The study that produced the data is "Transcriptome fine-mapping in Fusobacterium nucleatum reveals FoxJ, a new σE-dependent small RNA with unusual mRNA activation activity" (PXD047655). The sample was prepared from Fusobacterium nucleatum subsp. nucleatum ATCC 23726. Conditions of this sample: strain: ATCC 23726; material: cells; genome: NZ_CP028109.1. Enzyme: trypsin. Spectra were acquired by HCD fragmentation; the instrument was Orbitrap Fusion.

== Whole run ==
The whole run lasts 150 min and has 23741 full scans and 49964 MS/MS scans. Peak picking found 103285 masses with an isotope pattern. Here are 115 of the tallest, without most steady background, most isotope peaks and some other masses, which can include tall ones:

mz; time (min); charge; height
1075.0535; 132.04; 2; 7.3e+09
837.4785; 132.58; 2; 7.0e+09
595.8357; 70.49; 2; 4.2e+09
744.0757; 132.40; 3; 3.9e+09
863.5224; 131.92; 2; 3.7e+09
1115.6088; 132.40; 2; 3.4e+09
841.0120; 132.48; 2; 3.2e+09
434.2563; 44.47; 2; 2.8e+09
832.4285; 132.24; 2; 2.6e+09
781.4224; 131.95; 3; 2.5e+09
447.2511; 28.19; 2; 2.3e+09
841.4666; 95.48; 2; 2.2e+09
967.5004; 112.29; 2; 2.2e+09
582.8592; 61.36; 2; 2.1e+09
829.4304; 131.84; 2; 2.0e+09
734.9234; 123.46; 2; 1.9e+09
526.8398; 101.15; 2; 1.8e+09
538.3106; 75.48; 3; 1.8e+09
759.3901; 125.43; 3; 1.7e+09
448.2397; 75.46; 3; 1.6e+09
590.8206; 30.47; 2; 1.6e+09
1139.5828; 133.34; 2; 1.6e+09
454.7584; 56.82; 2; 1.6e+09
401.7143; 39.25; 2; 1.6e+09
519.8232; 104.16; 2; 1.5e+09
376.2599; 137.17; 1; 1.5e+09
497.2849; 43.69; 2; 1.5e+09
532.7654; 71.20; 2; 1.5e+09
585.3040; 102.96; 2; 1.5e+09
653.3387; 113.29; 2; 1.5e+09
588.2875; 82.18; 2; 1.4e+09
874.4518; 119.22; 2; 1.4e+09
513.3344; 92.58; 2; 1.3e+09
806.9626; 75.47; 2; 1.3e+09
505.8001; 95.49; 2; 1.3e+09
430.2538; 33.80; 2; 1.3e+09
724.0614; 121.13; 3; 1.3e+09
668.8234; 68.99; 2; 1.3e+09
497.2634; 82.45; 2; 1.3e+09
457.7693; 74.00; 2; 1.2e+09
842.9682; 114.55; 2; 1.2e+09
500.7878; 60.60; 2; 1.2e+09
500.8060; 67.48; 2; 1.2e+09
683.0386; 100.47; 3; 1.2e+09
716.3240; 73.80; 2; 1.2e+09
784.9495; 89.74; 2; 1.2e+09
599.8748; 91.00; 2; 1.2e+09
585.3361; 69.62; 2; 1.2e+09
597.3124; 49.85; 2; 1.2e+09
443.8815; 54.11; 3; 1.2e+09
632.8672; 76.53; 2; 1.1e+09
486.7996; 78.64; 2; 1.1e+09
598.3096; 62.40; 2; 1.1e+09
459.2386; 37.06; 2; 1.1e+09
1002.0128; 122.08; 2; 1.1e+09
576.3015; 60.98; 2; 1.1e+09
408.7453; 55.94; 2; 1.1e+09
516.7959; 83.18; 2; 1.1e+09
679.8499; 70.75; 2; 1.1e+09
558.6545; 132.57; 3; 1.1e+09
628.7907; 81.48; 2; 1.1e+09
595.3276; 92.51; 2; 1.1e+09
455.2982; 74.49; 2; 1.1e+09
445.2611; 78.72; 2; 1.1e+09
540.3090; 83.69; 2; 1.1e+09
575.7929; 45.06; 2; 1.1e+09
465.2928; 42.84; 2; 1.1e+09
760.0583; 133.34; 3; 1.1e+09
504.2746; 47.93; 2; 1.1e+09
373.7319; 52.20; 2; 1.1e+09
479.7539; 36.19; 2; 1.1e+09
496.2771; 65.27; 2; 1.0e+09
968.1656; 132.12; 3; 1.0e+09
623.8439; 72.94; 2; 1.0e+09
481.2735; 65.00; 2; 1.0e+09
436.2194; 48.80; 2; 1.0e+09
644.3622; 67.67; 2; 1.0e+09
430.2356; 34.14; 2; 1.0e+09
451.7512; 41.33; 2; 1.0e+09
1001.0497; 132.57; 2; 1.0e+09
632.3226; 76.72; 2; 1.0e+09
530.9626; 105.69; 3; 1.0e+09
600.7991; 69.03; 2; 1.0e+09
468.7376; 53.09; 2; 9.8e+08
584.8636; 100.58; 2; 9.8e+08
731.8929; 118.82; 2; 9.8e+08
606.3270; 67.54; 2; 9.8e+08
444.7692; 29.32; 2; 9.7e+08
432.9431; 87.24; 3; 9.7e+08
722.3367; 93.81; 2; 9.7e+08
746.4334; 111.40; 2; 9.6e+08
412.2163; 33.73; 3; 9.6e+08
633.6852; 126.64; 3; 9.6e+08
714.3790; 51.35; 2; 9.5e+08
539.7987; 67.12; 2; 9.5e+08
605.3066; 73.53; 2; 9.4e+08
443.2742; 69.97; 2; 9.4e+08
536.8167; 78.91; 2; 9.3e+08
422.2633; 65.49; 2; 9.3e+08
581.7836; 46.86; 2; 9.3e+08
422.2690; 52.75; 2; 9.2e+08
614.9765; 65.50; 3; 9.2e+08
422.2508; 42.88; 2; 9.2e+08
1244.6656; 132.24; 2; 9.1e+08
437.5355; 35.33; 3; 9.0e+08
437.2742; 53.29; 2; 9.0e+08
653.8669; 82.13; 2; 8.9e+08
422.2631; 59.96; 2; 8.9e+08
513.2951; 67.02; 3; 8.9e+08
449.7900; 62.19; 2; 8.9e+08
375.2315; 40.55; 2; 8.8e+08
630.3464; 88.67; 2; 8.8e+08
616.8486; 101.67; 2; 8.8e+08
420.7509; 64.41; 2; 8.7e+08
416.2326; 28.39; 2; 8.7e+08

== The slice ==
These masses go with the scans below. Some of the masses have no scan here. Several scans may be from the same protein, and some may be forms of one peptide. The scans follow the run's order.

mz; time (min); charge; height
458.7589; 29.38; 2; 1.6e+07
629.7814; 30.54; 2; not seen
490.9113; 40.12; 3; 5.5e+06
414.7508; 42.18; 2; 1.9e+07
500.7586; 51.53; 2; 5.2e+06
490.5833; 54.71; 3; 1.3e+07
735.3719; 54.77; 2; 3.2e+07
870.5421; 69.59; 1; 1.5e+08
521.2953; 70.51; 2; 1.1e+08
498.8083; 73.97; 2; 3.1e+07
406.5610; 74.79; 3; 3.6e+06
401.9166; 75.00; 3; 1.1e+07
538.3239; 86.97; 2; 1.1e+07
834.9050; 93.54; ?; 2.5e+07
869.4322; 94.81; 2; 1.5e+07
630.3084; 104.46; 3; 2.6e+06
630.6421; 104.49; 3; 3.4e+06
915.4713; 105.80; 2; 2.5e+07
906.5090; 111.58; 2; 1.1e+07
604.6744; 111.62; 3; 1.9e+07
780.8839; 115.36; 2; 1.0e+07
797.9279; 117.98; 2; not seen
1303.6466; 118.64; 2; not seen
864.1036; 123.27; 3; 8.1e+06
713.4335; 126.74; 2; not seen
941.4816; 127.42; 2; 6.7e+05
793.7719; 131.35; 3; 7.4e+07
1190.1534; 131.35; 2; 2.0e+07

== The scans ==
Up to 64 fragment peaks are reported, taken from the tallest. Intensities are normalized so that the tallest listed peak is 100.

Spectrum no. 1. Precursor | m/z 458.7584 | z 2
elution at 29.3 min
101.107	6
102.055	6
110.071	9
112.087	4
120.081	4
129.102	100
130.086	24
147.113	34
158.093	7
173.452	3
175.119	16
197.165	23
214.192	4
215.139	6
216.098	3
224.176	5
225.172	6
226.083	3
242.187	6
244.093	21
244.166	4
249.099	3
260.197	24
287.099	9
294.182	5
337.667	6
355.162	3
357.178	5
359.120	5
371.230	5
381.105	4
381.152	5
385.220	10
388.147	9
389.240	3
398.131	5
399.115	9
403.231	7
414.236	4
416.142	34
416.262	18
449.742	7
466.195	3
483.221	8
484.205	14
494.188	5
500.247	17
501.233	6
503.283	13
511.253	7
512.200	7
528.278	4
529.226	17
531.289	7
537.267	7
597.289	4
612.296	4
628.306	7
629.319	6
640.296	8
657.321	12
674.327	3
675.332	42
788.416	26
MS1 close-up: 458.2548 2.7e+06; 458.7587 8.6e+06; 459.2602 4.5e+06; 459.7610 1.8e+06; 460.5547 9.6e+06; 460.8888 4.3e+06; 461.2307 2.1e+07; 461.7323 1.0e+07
Explained peaks:
147.11 → y1
260.20 → y2
389.24 → y3
503.28 → y4
675.33 → y6
788.42 → y7
242.19 → b2
414.24 → b4
528.28 → b5
657.32 → b6
129.10 → y1-18
130.09 → y1-17
371.23 → y3-18
224.18 → b2-18
511.25 → b5-17
640.30 → b6-17
101.11 → a1
214.19 → a2
287.10 → int. GDN
357.18 → int. NEI
359.12 → int. DNE
416.14 → int. GDNE
102.06 → imm. E
Suggested sequence: KIGDNEIK - very high, 99%
Source protein: a variant or close relative of Pyrrolidone-carboxylate peptidase (pcp, Q8RI83)

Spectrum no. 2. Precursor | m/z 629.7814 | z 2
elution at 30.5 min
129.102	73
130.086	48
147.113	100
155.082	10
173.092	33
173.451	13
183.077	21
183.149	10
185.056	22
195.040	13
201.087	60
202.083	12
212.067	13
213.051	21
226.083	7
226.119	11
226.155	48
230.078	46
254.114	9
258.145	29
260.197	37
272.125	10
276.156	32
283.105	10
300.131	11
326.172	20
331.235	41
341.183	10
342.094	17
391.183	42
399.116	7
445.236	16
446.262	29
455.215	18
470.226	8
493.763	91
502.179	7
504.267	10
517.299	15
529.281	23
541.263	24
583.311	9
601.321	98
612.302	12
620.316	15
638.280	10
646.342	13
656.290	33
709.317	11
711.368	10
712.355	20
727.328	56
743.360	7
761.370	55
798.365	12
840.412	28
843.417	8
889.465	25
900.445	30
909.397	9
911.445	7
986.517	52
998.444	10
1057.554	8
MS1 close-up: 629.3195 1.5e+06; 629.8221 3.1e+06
Explained peaks:
147.11 → y1
276.16 → y2
391.18 → y3
504.27 → y4
601.32 → y5
843.42 → y7
900.45 → y8
230.08 → b2
129.10 → y1-18
130.09 → y1-17
258.15 → y2-18
583.31 → y5-18
711.37 → y6-18
712.36 → y6-17
212.07 → b2-18
213.05 → b2-17
342.09 → b3-17
399.12 → b4-17
202.08 → a2
300.13 → int. GNQ
326.17 → int. PID
455.22 → int. PIDE
Suggested sequence: DNEGNQPIDEK - very high, 99%
Source protein: Pyrrolidone-carboxylate peptidase (pcp, Q8RI83)

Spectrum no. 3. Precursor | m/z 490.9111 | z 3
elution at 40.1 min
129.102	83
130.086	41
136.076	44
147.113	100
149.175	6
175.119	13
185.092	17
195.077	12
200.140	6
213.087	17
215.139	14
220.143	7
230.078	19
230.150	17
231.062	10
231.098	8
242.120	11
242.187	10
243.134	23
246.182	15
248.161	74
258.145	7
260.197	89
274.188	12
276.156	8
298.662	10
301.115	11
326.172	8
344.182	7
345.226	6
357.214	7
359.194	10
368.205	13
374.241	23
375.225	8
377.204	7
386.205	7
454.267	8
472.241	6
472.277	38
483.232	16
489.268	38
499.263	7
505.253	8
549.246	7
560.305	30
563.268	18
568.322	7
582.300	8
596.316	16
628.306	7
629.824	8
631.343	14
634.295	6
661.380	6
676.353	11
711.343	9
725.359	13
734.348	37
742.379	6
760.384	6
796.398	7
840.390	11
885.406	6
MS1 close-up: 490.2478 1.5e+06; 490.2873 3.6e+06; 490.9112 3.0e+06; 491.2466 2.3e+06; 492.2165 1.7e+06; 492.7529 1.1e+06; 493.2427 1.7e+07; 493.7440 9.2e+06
Explained peaks:
147.11 → y1
260.20 → y2
374.24 → y3
489.27 → y4
560.31 → y5
631.34 → y6
760.38 → y7
629.82 → y11(2+)
213.09 → b2
483.23 → b4
242.12 → b4(2+)
582.30 → b5
711.34 → b6
840.39 → b7
549.25 → b10(2+)
129.10 → y1-18
130.09 → y1-17
242.19 → y2-18
357.21 → y3-17
472.24 → y4-17
742.38 → y7-18
195.08 → b2-18
185.09 → a2
230.08 → int. N[Deamidated]N
301.12 → int. AN[Deamidated]N
368.21 → int. PNR
499.26 → int. NRVE
596.32 → int. PNRVE
725.36 → int. PNRVEE
Suggested sequence: DPNRVEEAAN[Deamidated]NLK - moderate, 75%; or DPNRVEEAANN[Deamidated]LK - very low, 20%
Source protein: Acetyl-coenzyme A carboxylase carboxyl transferase subunit alpha (accA, Q8RG99)

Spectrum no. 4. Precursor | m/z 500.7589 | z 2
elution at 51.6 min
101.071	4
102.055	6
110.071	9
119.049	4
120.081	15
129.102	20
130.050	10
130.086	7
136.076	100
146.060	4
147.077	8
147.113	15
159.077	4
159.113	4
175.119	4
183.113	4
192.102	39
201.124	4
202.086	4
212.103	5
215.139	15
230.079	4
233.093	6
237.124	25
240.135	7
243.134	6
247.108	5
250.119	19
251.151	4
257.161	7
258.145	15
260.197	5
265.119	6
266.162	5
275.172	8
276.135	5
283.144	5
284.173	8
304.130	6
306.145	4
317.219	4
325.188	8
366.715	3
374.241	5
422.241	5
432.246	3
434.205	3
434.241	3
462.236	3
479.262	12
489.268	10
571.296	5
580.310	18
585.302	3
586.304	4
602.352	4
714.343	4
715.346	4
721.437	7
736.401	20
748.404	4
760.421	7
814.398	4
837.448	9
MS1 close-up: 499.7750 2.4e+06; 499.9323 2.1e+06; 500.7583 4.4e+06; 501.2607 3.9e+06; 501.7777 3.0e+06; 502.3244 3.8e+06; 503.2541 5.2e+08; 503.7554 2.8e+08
Explained peaks:
147.11 → y1
275.17 → y2
422.24 → y3
479.26 → y4
240.14 → y4(2+)
580.31 → y5
736.40 → y7
837.45 → y8
265.12 → b2
129.10 → y1-18
130.09 → y1-17
257.16 → y2-18
258.15 → y2-17
462.24 → y4-17
247.11 → b2-18
304.13 → b3-18
237.12 → a2
159.08 → int. TG
183.11 → int. VT-18
201.12 → int. VT
276.14 → int. FQ
306.15 → int. TGF
434.21 → int. TGFQ
101.07 → imm. Q
120.08 → imm. F
136.08 → imm. Y
Suggested sequence: YTGVTGFQK - very high, 99%
Source protein: Biotin biosynthesis protein BioC (bioC, D5RDM3)

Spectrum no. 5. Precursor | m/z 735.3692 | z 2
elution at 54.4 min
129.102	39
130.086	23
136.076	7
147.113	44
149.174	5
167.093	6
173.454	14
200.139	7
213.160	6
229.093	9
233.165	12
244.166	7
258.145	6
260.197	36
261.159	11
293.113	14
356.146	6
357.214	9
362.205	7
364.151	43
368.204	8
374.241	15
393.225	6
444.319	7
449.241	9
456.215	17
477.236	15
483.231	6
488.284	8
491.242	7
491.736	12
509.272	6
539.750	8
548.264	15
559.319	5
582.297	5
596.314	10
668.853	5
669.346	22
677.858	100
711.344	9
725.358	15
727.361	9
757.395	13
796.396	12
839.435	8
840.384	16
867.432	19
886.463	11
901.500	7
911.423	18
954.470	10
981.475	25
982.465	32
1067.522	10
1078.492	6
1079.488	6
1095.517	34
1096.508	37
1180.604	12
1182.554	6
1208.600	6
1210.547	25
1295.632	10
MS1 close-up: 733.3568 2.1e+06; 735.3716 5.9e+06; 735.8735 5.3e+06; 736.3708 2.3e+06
Explained peaks:
147.11 → y1
260.20 → y2
374.24 → y3
488.28 → y4
559.32 → y5
677.86 → y12(2+)
483.23 → b4
582.30 → b5
711.34 → b6
840.38 → b7
911.42 → b8
456.22 → b8(2+)
982.47 → b9
491.74 → b9(2+)
1096.51 → b10
1210.55 → b11
129.10 → y1-18
130.09 → y1-17
357.21 → y3-17
668.85 → y12-18(2+)
669.35 → y12-17(2+)
1078.49 → b10-18
1079.49 → b10-17
539.75 → b10-18(2+)
954.47 → a9
1182.55 → a11
229.09 → int. NN
368.20 → int. PNR
596.31 → int. PNRVE
725.36 → int. PNRVEE
Suggested sequence: DPNRVEEAANNLK - very high, 99%
Source protein: Acetyl-coenzyme A carboxylase carboxyl transferase subunit alpha (accA, Q8RG99)

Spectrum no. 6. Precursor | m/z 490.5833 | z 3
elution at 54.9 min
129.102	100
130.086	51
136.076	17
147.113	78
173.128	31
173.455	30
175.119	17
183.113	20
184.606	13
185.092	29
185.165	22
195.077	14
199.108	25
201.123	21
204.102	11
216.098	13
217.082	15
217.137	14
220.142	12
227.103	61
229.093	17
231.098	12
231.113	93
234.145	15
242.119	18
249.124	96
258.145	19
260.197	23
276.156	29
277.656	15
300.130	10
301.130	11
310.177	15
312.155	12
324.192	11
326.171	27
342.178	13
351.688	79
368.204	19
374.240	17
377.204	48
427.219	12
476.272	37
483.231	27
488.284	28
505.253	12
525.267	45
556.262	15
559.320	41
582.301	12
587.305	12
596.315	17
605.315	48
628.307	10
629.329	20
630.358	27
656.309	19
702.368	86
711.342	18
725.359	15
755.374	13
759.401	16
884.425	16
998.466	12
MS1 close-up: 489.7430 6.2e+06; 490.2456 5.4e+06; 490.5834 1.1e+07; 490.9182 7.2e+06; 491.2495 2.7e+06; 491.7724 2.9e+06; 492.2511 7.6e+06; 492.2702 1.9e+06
Same neutral mass as scan 5, at another charge and at about the same time. Shared peaks include that scan's b4, b5, b6, y1, y2, y3, y4 and y5.
Explained peaks:
147.11 → y1
260.20 → y2
374.24 → y3
488.28 → y4
559.32 → y5
630.36 → y6
759.40 → y7
629.33 → y11(2+)
483.23 → b4
242.12 → b4(2+)
582.30 → b5
711.34 → b6
129.10 → y1-18
130.09 → y1-17
195.08 → b2-18
185.09 → a2
300.13 → int. ANN
342.18 → int. NNL
368.20 → int. PNR
596.32 → int. PNRVE
725.36 → int. PNRVEE
Suggested sequence: DPNRVEEAANNLK - very high, 99%
Source protein: Acetyl-coenzyme A carboxylase carboxyl transferase subunit alpha (accA, Q8RG99)

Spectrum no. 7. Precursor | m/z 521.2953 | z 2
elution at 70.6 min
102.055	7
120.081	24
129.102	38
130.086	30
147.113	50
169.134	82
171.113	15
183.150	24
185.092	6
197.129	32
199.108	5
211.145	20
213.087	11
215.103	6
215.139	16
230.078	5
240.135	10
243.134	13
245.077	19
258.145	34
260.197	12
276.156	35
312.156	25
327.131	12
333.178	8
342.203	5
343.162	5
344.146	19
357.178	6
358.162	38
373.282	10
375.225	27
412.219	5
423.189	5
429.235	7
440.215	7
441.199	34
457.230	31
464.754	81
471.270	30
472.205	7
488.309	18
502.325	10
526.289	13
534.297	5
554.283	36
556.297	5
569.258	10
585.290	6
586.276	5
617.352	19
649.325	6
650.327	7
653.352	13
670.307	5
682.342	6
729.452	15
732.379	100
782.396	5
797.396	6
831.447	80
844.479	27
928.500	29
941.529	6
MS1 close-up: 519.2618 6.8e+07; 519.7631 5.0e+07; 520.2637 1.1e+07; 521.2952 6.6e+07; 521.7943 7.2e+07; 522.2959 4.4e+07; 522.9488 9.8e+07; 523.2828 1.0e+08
Explained peaks:
147.11 → y1
276.16 → y2
375.23 → y3
488.31 → y4
617.35 → y5
732.38 → y6
831.45 → y7
928.50 → y8
464.75 → y8(2+)
211.15 → b2
554.28 → b5
129.10 → y1-18
130.09 → y1-17
258.15 → y2-18
183.15 → a2
526.29 → a5
169.13 → int. PV-28
197.13 → int. PV
215.10 → int. VD
215.14 → int. EL-28
243.13 → int. EL
245.08 → int. DE
312.16 → int. PVD
342.20 → int. ELV
344.15 → int. VDE
358.16 → int. DEL
441.20 → int. PVDE
457.23 → int. VDEL
653.35 → int. PVDELV
102.06 → imm. E
Suggested sequence: LPVDELVEK - low, 50%; or IPVDELVEK - low, 50%
Source protein: Acetyl-coenzyme A carboxylase carboxyl transferase subunit alpha (accA, Q8RG99)

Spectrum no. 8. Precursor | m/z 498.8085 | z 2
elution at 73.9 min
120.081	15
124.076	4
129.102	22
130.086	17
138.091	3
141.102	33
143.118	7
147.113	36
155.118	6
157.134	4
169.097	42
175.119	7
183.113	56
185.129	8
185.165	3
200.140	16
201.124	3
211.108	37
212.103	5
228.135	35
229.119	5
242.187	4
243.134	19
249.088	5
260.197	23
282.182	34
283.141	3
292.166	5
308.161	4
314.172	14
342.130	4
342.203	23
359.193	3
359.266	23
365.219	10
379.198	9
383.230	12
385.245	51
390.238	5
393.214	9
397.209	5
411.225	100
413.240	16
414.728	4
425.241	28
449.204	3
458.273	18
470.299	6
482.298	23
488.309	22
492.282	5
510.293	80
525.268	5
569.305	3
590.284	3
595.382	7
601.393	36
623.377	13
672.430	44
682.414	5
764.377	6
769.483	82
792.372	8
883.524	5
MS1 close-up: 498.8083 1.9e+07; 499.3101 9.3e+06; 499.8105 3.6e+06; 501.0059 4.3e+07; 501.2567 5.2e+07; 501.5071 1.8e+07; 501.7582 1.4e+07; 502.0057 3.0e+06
Explained peaks:
147.11 → y1
260.20 → y2
359.27 → y3
488.31 → y4
601.39 → y5
672.43 → y6
769.48 → y7
385.25 → y7(2+)
883.52 → y8
228.14 → b2
129.10 → y1-18
130.09 → y1-17
242.19 → y2-18
470.30 → y4-18
211.11 → b2-17
308.16 → b3-17
379.20 → b4-17
492.28 → b5-17
200.14 → a2
282.18 → int. PAL
283.14 → int. NPA
314.17 → int. ALE
342.20 → int. LEV
411.23 → int. PALE
413.24 → int. ALEV
510.29 → int. PALEV
623.38 → int. PALEVI
Suggested sequence: INPALEVIK - very high, 99%
Source protein: Pyrrolidone-carboxylate peptidase (pcp, Q8RI83)

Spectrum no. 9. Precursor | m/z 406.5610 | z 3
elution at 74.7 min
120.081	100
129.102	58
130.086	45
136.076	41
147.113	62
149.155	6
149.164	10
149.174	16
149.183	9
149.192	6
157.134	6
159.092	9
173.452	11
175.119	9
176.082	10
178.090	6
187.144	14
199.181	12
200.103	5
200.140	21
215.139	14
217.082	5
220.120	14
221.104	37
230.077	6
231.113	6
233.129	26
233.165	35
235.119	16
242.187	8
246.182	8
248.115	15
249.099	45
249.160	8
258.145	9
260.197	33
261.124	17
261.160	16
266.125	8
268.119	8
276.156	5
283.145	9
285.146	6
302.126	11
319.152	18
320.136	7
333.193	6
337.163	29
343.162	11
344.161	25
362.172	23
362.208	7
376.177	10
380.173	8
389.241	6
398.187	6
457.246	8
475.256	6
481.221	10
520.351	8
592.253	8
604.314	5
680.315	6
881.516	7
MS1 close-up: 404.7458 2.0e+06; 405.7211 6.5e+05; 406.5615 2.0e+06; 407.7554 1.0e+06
Explained peaks:
147.11 → y1
260.20 → y2
520.35 → y4
881.52 → y7
200.10 → b2
337.16 → b3
129.10 → y1-18
130.09 → y1-17
242.19 → y2-18
319.15 → b3-18
320.14 → b3-17
680.32 → b6-18
344.16 → int. PYT-18
362.17 → int. PYT
362.21 → int. TIF
475.26 → int. PYTI
120.08 → imm. F
136.08 → imm. Y
Suggested sequence: AQHPYTIFLK - very high, 99%
Source protein: DNA polymerase III, delta subunit (HMPREF0397_1593, D5REF8)

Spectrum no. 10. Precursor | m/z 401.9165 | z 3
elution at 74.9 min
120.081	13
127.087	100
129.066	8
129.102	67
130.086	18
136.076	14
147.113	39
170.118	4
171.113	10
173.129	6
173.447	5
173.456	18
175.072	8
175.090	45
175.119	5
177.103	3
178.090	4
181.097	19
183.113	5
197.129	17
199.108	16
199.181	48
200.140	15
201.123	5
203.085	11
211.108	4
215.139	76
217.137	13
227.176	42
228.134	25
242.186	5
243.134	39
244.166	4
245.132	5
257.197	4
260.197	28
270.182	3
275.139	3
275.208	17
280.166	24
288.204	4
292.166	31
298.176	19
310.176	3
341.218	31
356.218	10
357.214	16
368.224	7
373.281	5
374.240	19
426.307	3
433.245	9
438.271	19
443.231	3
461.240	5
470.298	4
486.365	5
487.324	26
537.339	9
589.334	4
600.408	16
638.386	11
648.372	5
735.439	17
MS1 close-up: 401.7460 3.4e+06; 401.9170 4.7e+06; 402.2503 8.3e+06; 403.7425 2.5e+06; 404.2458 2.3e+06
Explained peaks:
147.11 → y1
275.21 → y2
438.27 → y3
537.34 → y4
638.39 → y5
735.44 → y6
368.22 → y6(2+)
227.18 → b2
356.22 → b3
129.10 → y1-18
130.09 → y1-17
257.20 → y2-18
199.18 → a2
280.17 → int. PTV-18
298.18 → int. PTV
461.24 → int. PTVY
589.33 → int. PTVYK
136.08 → imm. Y
Suggested sequence: ILEIPTVYKK - very high, 99%
Source protein: Pyrrolidone-carboxylate peptidase (pcp, Q8RI83)

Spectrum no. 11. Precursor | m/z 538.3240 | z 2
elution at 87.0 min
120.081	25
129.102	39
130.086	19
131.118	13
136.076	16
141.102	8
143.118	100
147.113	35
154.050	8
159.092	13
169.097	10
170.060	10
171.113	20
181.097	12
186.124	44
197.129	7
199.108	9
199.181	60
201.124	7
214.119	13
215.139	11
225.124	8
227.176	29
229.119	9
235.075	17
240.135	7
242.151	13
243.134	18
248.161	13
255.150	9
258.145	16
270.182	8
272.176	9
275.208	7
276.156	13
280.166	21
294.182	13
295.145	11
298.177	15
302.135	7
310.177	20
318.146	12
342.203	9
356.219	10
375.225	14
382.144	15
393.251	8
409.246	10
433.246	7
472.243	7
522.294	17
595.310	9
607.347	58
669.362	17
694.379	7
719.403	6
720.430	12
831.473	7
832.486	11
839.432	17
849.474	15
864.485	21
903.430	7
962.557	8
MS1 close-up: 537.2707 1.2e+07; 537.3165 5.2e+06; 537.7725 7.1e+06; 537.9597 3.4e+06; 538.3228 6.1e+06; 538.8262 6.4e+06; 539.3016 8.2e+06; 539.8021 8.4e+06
Relative to scan 10, this peptide measures about 128.09 Da lighter. Shared peaks include scan 10's b2, b3 and y1. Moved by the same mass: that scan's y3 to 310.18 (y2 here), y4 to 409.25 (y3 here), y6 to 607.35 (y5 here).
Explained peaks:
147.11 → y1
310.18 → y2
409.25 → y3
607.35 → y5
720.43 → y6
849.47 → y7
962.56 → y8
227.18 → b2
356.22 → b3
129.10 → y1-18
130.09 → y1-17
199.18 → a2
280.17 → int. PTV-18
298.18 → int. PTV
136.08 → imm. Y
Suggested sequence: ILEIPTVYK - very high, 99%
Source protein: Pyrrolidone-carboxylate peptidase (pcp, Q8RI83)

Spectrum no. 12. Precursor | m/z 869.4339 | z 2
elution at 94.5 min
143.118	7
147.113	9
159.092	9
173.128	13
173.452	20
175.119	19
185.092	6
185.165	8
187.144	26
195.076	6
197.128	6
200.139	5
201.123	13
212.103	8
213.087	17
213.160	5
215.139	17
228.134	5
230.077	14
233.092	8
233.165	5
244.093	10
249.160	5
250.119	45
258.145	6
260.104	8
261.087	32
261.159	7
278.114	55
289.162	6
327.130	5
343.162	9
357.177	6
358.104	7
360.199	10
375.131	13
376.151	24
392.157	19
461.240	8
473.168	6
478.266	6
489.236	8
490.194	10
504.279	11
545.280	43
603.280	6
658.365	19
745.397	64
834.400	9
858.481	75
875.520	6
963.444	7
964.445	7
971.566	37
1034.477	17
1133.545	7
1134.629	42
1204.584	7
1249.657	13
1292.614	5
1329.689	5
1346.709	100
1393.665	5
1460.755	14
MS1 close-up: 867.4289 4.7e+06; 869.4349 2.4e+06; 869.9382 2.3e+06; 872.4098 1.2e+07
Explained peaks:
175.12 → y1
289.16 → y3
360.20 → y4
545.28 → y6
658.37 → y7
745.40 → y8
858.48 → y9
971.57 → y10
1134.63 → y11
1249.66 → y12
1346.71 → y13
1460.76 → y14
278.11 → b2
392.16 → b3
1329.69 → y13-17
260.10 → b2-18
261.09 → b2-17
375.13 → b3-17
250.12 → a2
173.13 → int. LS-28
185.09 → int. PD-28
201.12 → int. LS
212.10 → int. NP
213.09 → int. PD
258.15 → int. SIG
327.13 → int. NPD
376.15 → int. PDY
489.24 → int. PDYI
490.19 → int. YNPD
Suggested sequence: NYNPDYILSIGQAGGR - very high, 99%
Source protein: a variant or close relative of Pyrrolidone-carboxylate peptidase (pcp, Q8RI83)

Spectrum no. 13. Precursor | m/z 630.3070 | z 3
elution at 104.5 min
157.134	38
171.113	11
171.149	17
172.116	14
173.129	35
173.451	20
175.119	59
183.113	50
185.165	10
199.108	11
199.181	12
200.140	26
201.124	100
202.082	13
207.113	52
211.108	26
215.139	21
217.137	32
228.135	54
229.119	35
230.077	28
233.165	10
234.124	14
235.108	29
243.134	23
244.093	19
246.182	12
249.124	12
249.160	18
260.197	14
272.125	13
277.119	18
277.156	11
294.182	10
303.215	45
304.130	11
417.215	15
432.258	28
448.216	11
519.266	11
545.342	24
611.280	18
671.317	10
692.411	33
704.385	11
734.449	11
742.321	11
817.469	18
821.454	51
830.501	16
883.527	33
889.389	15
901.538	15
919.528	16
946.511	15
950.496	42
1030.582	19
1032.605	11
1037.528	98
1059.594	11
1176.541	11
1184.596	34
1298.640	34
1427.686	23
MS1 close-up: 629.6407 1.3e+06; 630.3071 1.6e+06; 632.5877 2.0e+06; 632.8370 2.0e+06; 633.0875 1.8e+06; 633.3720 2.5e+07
Explained peaks:
175.12 → y1
303.22 → y2
432.26 → y3
545.34 → y4
692.41 → y5
821.45 → y6
950.50 → y7
1037.53 → y8
519.27 → y8(2+)
1184.60 → y9
1298.64 → y10
1427.69 → y11
228.14 → b2
211.11 → b2-17
200.14 → a2
Suggested sequence: LNSFENFSEEFLEKR - very high, 99%
Source protein: DNA polymerase III, delta subunit (HMPREF0397_1593, D5REF8)

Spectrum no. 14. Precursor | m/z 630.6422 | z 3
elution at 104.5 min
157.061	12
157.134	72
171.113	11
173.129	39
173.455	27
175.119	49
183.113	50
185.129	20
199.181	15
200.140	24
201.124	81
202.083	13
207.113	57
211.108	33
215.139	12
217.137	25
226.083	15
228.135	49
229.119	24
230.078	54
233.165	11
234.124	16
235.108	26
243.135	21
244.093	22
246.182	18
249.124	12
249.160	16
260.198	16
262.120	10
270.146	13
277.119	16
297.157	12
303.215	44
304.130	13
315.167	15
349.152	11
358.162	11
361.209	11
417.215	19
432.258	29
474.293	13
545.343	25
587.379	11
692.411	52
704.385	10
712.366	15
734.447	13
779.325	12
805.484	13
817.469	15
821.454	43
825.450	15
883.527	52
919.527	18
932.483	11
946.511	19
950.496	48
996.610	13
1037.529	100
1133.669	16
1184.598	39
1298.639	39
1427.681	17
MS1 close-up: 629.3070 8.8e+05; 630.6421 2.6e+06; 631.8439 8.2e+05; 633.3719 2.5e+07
Explained peaks:
175.12 → y1
303.22 → y2
432.26 → y3
545.34 → y4
692.41 → y5
821.45 → y6
950.50 → y7
1037.53 → y8
1184.60 → y9
1298.64 → y10
1427.68 → y11
228.14 → b2
315.17 → b3
932.48 → y7-18
211.11 → b2-17
297.16 → b3-18
200.14 → a2
349.15 → int. NSF
Suggested sequence: LNSFENFSEEFLEKR picked at isotope +1 - very high, 99%
Source protein: DNA polymerase III, delta subunit (HMPREF0397_1593, D5REF8)

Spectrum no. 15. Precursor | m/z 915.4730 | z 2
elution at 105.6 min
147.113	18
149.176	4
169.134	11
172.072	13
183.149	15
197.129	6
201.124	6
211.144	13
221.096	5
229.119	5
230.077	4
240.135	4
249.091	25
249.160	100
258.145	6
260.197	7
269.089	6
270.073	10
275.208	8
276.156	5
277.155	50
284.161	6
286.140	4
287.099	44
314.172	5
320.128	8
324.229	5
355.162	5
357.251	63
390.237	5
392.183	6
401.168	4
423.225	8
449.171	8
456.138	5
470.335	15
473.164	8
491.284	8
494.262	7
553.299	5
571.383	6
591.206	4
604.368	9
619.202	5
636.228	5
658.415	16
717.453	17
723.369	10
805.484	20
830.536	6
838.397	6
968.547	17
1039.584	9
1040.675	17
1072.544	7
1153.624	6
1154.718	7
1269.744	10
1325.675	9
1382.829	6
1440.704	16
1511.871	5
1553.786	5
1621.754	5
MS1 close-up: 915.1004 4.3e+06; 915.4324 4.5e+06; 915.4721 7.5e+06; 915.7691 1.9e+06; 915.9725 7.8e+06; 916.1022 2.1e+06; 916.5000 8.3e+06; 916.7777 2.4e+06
Explained peaks:
147.11 → y1
260.20 → y2
357.25 → y3
470.34 → y4
571.38 → y5
658.42 → y6
805.48 → y7
968.55 → y8
1039.58 → y9
1153.62 → y10
1325.68 → y12
1440.70 → y13
1553.79 → y14
277.16 → b2
390.24 → b3
249.16 → a2
183.15 → int. LP-28
201.12 → int. LD-28
211.14 → int. LP
229.12 → int. LD
230.08 → int. DN
286.14 → int. LDG
324.23 → int. LPI
392.18 → int. YLD
401.17 → int. LDGD
Suggested sequence: IYLDGDNAYFSTLPIK - very high, 99%
Source protein: Pyrrolidone-carboxylate peptidase (pcp, Q8RI83)
Probably mixed in: GNDLPVSAFLGREDGTFENGTAAFEK/3 at m/z 914.78, with b2 172.07, y2 276.16, b3 287.10, y3 423.23, y4 494.26, y7 723.37

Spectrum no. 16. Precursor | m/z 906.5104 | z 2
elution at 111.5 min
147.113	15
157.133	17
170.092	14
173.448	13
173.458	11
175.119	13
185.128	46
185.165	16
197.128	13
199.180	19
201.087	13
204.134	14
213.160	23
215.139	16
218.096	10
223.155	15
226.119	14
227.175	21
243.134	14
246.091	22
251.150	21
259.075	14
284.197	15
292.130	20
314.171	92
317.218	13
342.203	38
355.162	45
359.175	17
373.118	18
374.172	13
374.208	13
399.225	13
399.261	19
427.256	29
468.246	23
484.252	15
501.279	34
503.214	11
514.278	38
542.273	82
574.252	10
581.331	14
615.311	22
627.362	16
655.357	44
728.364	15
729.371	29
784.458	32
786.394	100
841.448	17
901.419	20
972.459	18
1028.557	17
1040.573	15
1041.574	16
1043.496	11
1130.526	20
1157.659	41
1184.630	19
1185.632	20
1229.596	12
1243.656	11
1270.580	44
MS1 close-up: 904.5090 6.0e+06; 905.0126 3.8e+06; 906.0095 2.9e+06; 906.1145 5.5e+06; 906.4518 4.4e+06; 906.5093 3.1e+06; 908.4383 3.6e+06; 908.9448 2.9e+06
Explained peaks:
147.11 → y1
204.13 → y2
317.22 → y3
784.46 → y7
1157.66 → y10
292.13 → b3
542.27 → b5
655.36 → b6
1028.56 → b9
627.36 → y11-17(2+)
514.28 → a5
Suggested sequence: SGFIHIPYLPEQIIGK - high, 90%
Source protein: Pyrrolidone-carboxylate peptidase (pcp, Q8RI83)

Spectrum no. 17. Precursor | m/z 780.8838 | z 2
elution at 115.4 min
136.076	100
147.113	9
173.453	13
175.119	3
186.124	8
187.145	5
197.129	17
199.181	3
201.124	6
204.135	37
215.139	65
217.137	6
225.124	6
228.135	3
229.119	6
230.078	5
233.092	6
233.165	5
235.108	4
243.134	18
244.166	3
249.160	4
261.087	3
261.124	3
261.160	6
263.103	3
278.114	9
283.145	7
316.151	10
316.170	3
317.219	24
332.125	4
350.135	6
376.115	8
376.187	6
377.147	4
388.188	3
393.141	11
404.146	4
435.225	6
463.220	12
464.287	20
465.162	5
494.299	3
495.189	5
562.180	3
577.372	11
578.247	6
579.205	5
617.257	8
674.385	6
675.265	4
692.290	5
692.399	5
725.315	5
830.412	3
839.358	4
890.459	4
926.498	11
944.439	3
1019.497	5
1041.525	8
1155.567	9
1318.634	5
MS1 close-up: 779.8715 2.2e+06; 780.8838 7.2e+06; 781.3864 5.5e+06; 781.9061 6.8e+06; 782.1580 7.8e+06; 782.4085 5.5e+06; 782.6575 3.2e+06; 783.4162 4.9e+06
Explained peaks:
147.11 → y1
204.14 → y2
317.22 → y3
464.29 → y4
577.37 → y5
692.40 → y6
926.50 → y8
1041.53 → y9
1155.57 → y10
1318.63 → y11
243.13 → b2
186.12 → y2-18
674.39 → y6-18
225.12 → b2-18
388.19 → b3-18
617.26 → b5-18
215.14 → a2
201.12 → int. DL-28
229.12 → int. DL
230.08 → int. ND
233.17 → int. LF-28
235.11 → int. FS
261.16 → int. LF
263.10 → int. DF
278.11 → int. YN
316.15 → int. SDL
332.13 → int. DFS-18
350.14 → int. DFS
376.19 → int. DLF
377.15 → int. NDF
393.14 → int. YND
463.22 → int. FSDL
465.16 → int. DFSD
136.08 → imm. Y
Suggested sequence: ELYNDFSDLFIGK - very high, 99%
Source protein: DNA polymerase III, delta subunit (HMPREF0397_1593, D5REF8)

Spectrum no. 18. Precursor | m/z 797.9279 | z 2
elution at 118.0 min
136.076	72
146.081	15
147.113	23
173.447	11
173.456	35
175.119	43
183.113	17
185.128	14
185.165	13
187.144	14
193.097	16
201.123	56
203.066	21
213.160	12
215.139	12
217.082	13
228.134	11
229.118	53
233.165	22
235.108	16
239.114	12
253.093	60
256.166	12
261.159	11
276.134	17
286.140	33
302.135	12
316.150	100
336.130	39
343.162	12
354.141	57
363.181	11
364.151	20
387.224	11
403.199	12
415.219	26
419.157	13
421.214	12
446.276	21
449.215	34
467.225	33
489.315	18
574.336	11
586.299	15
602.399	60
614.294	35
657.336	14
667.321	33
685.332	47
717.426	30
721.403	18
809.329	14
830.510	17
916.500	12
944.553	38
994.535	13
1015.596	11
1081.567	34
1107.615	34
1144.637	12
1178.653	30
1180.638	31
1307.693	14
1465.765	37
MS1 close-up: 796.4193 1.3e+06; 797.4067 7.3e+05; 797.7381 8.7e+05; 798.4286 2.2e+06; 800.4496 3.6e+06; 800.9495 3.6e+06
Explained peaks:
147.11 → y1
446.28 → y3
574.34 → y4
721.40 → y5
994.54 → y8
1081.57 → y9
1180.64 → y10
203.07 → b2
316.15 → b3
415.22 → b4
387.22 → a4
Suggested sequence: SDLVVSSSVFQWIK - very high, 99%
Source protein: Biotin biosynthesis protein BioC (bioC, D5RDM3)
Probably mixed in: IDGYTDFIGTEAYNLDLSVKR/3 at m/z 797.40, with y1 175.12, b2 229.12, b3 286.14, y4 489.32, y5 602.40, y6 717.43, y7 830.51, y8 944.55, y9 1107.62, y10 1178.65, y11 1307.69, y13 1465.77

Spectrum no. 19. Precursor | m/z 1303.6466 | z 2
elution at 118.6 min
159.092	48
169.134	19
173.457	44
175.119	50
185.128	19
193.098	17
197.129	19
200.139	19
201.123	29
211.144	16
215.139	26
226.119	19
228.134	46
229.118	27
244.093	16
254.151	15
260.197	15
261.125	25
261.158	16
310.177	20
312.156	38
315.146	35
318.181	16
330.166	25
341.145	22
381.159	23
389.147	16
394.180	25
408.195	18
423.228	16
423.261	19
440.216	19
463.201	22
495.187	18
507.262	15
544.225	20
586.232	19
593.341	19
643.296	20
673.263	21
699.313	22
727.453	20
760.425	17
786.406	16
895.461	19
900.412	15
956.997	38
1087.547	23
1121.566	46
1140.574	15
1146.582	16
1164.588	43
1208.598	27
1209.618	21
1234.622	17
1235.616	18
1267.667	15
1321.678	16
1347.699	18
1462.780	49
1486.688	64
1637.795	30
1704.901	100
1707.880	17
Explained peaks:
310.18 → y2
423.26 → y3
895.46 → y8
1121.57 → y10
1208.60 → y11
1321.68 → y12
394.18 → b3
507.26 → b4
Suggested sequence: VFM[Oxidation]LENSVYSVISPEGC[Carbamidomethyl]AAILYK - high, 90%
Source protein: Acetyl-coenzyme A carboxylase carboxyl transferase subunit alpha (accA, Q8RG99)

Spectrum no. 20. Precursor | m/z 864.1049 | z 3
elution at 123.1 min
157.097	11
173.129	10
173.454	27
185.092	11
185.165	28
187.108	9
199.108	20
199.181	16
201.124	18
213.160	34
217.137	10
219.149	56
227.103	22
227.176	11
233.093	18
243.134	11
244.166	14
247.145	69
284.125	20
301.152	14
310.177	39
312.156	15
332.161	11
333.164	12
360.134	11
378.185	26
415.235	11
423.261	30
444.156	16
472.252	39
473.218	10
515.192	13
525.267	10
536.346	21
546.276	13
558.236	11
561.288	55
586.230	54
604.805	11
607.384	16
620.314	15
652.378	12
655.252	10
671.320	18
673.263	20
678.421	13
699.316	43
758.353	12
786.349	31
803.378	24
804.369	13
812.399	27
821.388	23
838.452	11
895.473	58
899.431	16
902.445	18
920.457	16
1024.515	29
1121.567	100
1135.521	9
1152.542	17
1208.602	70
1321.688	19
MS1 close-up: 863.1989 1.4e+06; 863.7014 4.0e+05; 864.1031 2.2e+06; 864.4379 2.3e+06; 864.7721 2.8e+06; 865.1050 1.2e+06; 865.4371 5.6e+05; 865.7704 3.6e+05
Compared with scan 19, the neutral mass is about 15.99 Da lighter. Shared peaks include that scan's y2, y3, y8, y10, y11 and y12. Moved by the same mass: scan 19's b3 to 378.19.
Explained peaks:
310.18 → y2
423.26 → y3
536.35 → y4
607.38 → y5
678.42 → y6
838.45 → y7
895.47 → y8
1024.52 → y9
1121.57 → y10
561.29 → y10(2+)
1208.60 → y11
604.81 → y11(2+)
1321.69 → y12
247.15 → b2
378.19 → b3
620.31 → b5
821.39 → b7
920.46 → b8
803.38 → b7-18
804.37 → b7-17
902.45 → b8-18
1152.54 → b10-18
219.15 → a2
157.10 → int. SP-28
173.13 → int. IS-28
185.09 → int. SP
185.17 → int. VI-28
187.11 → int. SV
199.11 → int. PE-28
199.18 → int. IL-28
201.12 → int. IS
213.16 → int. VI
227.10 → int. PE
227.18 → int. IL
243.13 → int. LE
284.13 → int. PEG
301.15 → int. NSV
360.13 → int. GC[Carbamidomethyl]AA
444.16 → int. PEGC[Carbamidomethyl]
515.19 → int. PEGC[Carbamidomethyl]A
586.23 → int. PEGC[Carbamidomethyl]AA
Suggested sequence: VFMLENSVYSVISPEGC[Carbamidomethyl]AAILYK - very high, 99%
Source protein: Acetyl-coenzyme A carboxylase carboxyl transferase subunit alpha (accA, Q8RG99)

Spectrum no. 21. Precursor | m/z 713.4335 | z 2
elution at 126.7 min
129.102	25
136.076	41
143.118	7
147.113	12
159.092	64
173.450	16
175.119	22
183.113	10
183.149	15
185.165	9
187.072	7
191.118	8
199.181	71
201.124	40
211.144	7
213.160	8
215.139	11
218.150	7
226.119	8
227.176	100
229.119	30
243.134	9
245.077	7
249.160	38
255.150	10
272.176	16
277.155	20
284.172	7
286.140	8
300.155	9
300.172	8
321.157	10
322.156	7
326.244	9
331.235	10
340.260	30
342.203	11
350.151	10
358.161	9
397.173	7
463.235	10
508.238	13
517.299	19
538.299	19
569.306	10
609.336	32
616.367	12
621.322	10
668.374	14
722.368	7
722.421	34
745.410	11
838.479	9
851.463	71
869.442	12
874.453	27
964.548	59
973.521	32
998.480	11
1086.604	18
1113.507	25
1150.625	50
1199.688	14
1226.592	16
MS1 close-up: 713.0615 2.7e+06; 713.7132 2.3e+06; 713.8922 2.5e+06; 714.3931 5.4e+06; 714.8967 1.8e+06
Explained peaks:
147.11 → y1
218.15 → y2
331.24 → y3
517.30 → y5
616.37 → y6
745.41 → y7
874.45 → y8
973.52 → y9
1086.60 → y10
1199.69 → y11
227.18 → b2
340.26 → b3
129.10 → y1-18
201.12 → y2-17
300.17 → y6-17(2+)
199.18 → a2
286.14 → int. EVG
300.16 → int. GEL
326.24 → int. LLV
342.20 → int. LVE
358.16 → int. VEE
Suggested sequence: ILLLVEEVGELAK - very high, 99%
Source protein: MazG nucleotide pyrophosphohydrolase domain protein (HMPREF0397_1625, D5REJ0)
Probably mixed in: IYWLELASIYR/2 at m/z 713.89, with y1 175.12, b2 277.16, b3 463.24, y4 538.30, y5 609.34, y6 722.42, y7 851.46, y8 964.55, y9 1150.63

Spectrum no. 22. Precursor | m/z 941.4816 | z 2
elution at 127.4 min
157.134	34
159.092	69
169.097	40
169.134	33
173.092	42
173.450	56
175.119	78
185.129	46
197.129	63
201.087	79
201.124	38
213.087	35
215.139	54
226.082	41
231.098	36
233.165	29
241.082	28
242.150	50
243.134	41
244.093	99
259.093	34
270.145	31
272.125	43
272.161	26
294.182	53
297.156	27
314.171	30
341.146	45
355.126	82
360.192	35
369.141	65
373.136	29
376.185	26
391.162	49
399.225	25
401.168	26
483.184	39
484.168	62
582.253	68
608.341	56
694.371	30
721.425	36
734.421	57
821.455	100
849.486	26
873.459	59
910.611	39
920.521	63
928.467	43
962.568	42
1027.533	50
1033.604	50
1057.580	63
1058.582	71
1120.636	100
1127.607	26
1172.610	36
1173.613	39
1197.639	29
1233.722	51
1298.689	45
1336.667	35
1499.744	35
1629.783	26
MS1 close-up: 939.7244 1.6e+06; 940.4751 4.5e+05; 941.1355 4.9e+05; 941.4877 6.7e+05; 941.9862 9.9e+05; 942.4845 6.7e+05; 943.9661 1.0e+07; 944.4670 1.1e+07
Explained peaks:
294.18 → y2
608.34 → y5
721.43 → y6
849.49 → y7
962.57 → y8
1033.60 → y9
1120.64 → y10
1233.72 → y11
259.09 → b2
373.14 → b3
241.08 → b2-18
355.13 → b3-18
484.17 → b4-18
231.10 → a2
272.16 → int. LSA
391.16 → int. NEF
Suggested sequence: EENEFLSALQINSIFK - very high, 99%
Source protein: DNA polymerase III, delta subunit (HMPREF0397_1593, D5REF8)

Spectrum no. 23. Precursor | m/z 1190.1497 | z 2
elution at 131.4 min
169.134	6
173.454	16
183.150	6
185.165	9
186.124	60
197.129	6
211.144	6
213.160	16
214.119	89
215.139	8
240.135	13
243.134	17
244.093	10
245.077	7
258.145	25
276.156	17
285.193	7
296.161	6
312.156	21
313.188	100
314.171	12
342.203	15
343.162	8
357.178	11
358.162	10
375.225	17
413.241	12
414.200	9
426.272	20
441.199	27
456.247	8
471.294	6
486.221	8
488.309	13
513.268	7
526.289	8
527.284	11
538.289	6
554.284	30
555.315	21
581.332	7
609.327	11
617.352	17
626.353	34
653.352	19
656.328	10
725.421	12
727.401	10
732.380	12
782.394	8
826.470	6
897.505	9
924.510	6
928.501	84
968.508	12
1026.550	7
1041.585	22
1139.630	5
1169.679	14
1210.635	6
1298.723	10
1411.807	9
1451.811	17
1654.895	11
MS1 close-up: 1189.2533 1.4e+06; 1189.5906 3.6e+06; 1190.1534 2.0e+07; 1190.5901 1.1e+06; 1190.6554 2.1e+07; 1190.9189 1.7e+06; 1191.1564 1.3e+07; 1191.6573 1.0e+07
Explained peaks:
276.16 → y2
375.23 → y3
488.31 → y4
617.35 → y5
732.38 → y6
928.50 → y8
1041.59 → y9
1169.68 → y10
1298.72 → y11
1411.81 → y12
1654.90 → y14
214.12 → b2
313.19 → b3
426.27 → b4
555.32 → b5
626.35 → b6
725.42 → b7
968.51 → b9
1210.64 → b11
1451.81 → b13
258.15 → y2-18
296.16 → b3-17
538.29 → b5-17
609.33 → b6-17
186.12 → a2
285.19 → a3
169.13 → int. PV-28
183.15 → int. LP-28
185.17 → int. VL-28
197.13 → int. PV
211.14 → int. LP
213.16 → int. VL
215.14 → int. LE-28
243.13 → int. LE
244.09 → int. NE
245.08 → int. DE
312.16 → int. PVD
314.17 → int. LEA
342.20 → int. VLE
343.16 → int. VNE
357.18 → int. NEL
358.16 → int. DEL
413.24 → int. VLEA
414.20 → int. EAVN
441.20 → int. PVDE
456.25 → int. VNEL
486.22 → int. NELE
554.28 → int. PVDEL
653.35 → int. PVDELV
Suggested sequence: NVVLEAVNELEKLPVDELVEK - high, 90%
Source protein: Acetyl-coenzyme A carboxylase carboxyl transferase subunit alpha (accA, Q8RG99)

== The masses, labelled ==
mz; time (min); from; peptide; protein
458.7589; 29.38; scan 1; KIGDNEIK; a variant or close relative of pcp
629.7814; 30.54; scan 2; DNEGNQPIDEK; pcp
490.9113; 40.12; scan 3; DPNRVEEAAN[Deamidated]NLK (site uncertain); accA
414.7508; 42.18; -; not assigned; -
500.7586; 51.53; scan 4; YTGVTGFQK; bioC
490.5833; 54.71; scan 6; DPNRVEEAANNLK; accA
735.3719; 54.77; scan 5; DPNRVEEAANNLK; accA
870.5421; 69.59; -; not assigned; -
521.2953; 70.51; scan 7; LPVDELVEK (I or L uncertain); accA
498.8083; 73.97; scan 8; INPALEVIK; pcp
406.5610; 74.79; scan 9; AQHPYTIFLK; DNA polymerase III, delta subunit (D5REF8)
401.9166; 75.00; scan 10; ILEIPTVYKK; pcp
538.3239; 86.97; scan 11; ILEIPTVYK; pcp
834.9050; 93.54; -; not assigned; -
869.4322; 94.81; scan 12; NYNPDYILSIGQAGGR; a variant or close relative of pcp
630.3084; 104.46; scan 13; LNSFENFSEEFLEKR; DNA polymerase III, delta subunit (D5REF8)
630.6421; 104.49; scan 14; LNSFENFSEEFLEKR picked at isotope +1; DNA polymerase III, delta subunit (D5REF8)
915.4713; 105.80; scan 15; IYLDGDNAYFSTLPIK; pcp
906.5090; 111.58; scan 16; SGFIHIPYLPEQIIGK; pcp
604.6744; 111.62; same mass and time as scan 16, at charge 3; SGFIHIPYLPEQIIGK; pcp
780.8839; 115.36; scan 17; ELYNDFSDLFIGK; DNA polymerase III, delta subunit (D5REF8)
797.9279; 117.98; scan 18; SDLVVSSSVFQWIK; bioC
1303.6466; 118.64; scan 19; VFM[Oxidation]LENSVYSVISPEGC[Carbamidomethyl]AAILYK; accA
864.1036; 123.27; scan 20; VFMLENSVYSVISPEGC[Carbamidomethyl]AAILYK; accA
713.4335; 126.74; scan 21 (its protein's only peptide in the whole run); ILLLVEEVGELAK; MazG nucleotide pyrophosphohydrolase domain protein (D5REJ0) (rests on one peptide)
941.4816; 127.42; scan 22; EENEFLSALQINSIFK; DNA polymerase III, delta subunit (D5REF8)
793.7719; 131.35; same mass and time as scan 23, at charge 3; NVVLEAVNELEKLPVDELVEK; accA
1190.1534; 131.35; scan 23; NVVLEAVNELEKLPVDELVEK; accA

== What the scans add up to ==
- Scans 1, 2, 8, 10, 11, 12, 15 and 16: 8 peptides of Pyrrolidone-carboxylate peptidase (pcp, Q8RI83) or of its close relatives.
- Scans 3, 5, 6, 7, 19, 20 and 23: 4 peptides of Acetyl-coenzyme A carboxylase carboxyl transferase subunit alpha (accA, Q8RG99). These scans cover residues 209-244 and 280-300 of its 313 residues.
- Scans 4 and 18: 2 peptides of Biotin biosynthesis protein BioC (bioC, D5RDM3). These scans cover residues 97-110 and 189-197 of its 222 residues.
- Scans 9, 13, 14, 17 and 22: 4 peptides of DNA polymerase III, delta subunit (HMPREF0397_1593, D5REF8). These scans cover residues 45-60, 266-278 and 282-306 of its 342 residues.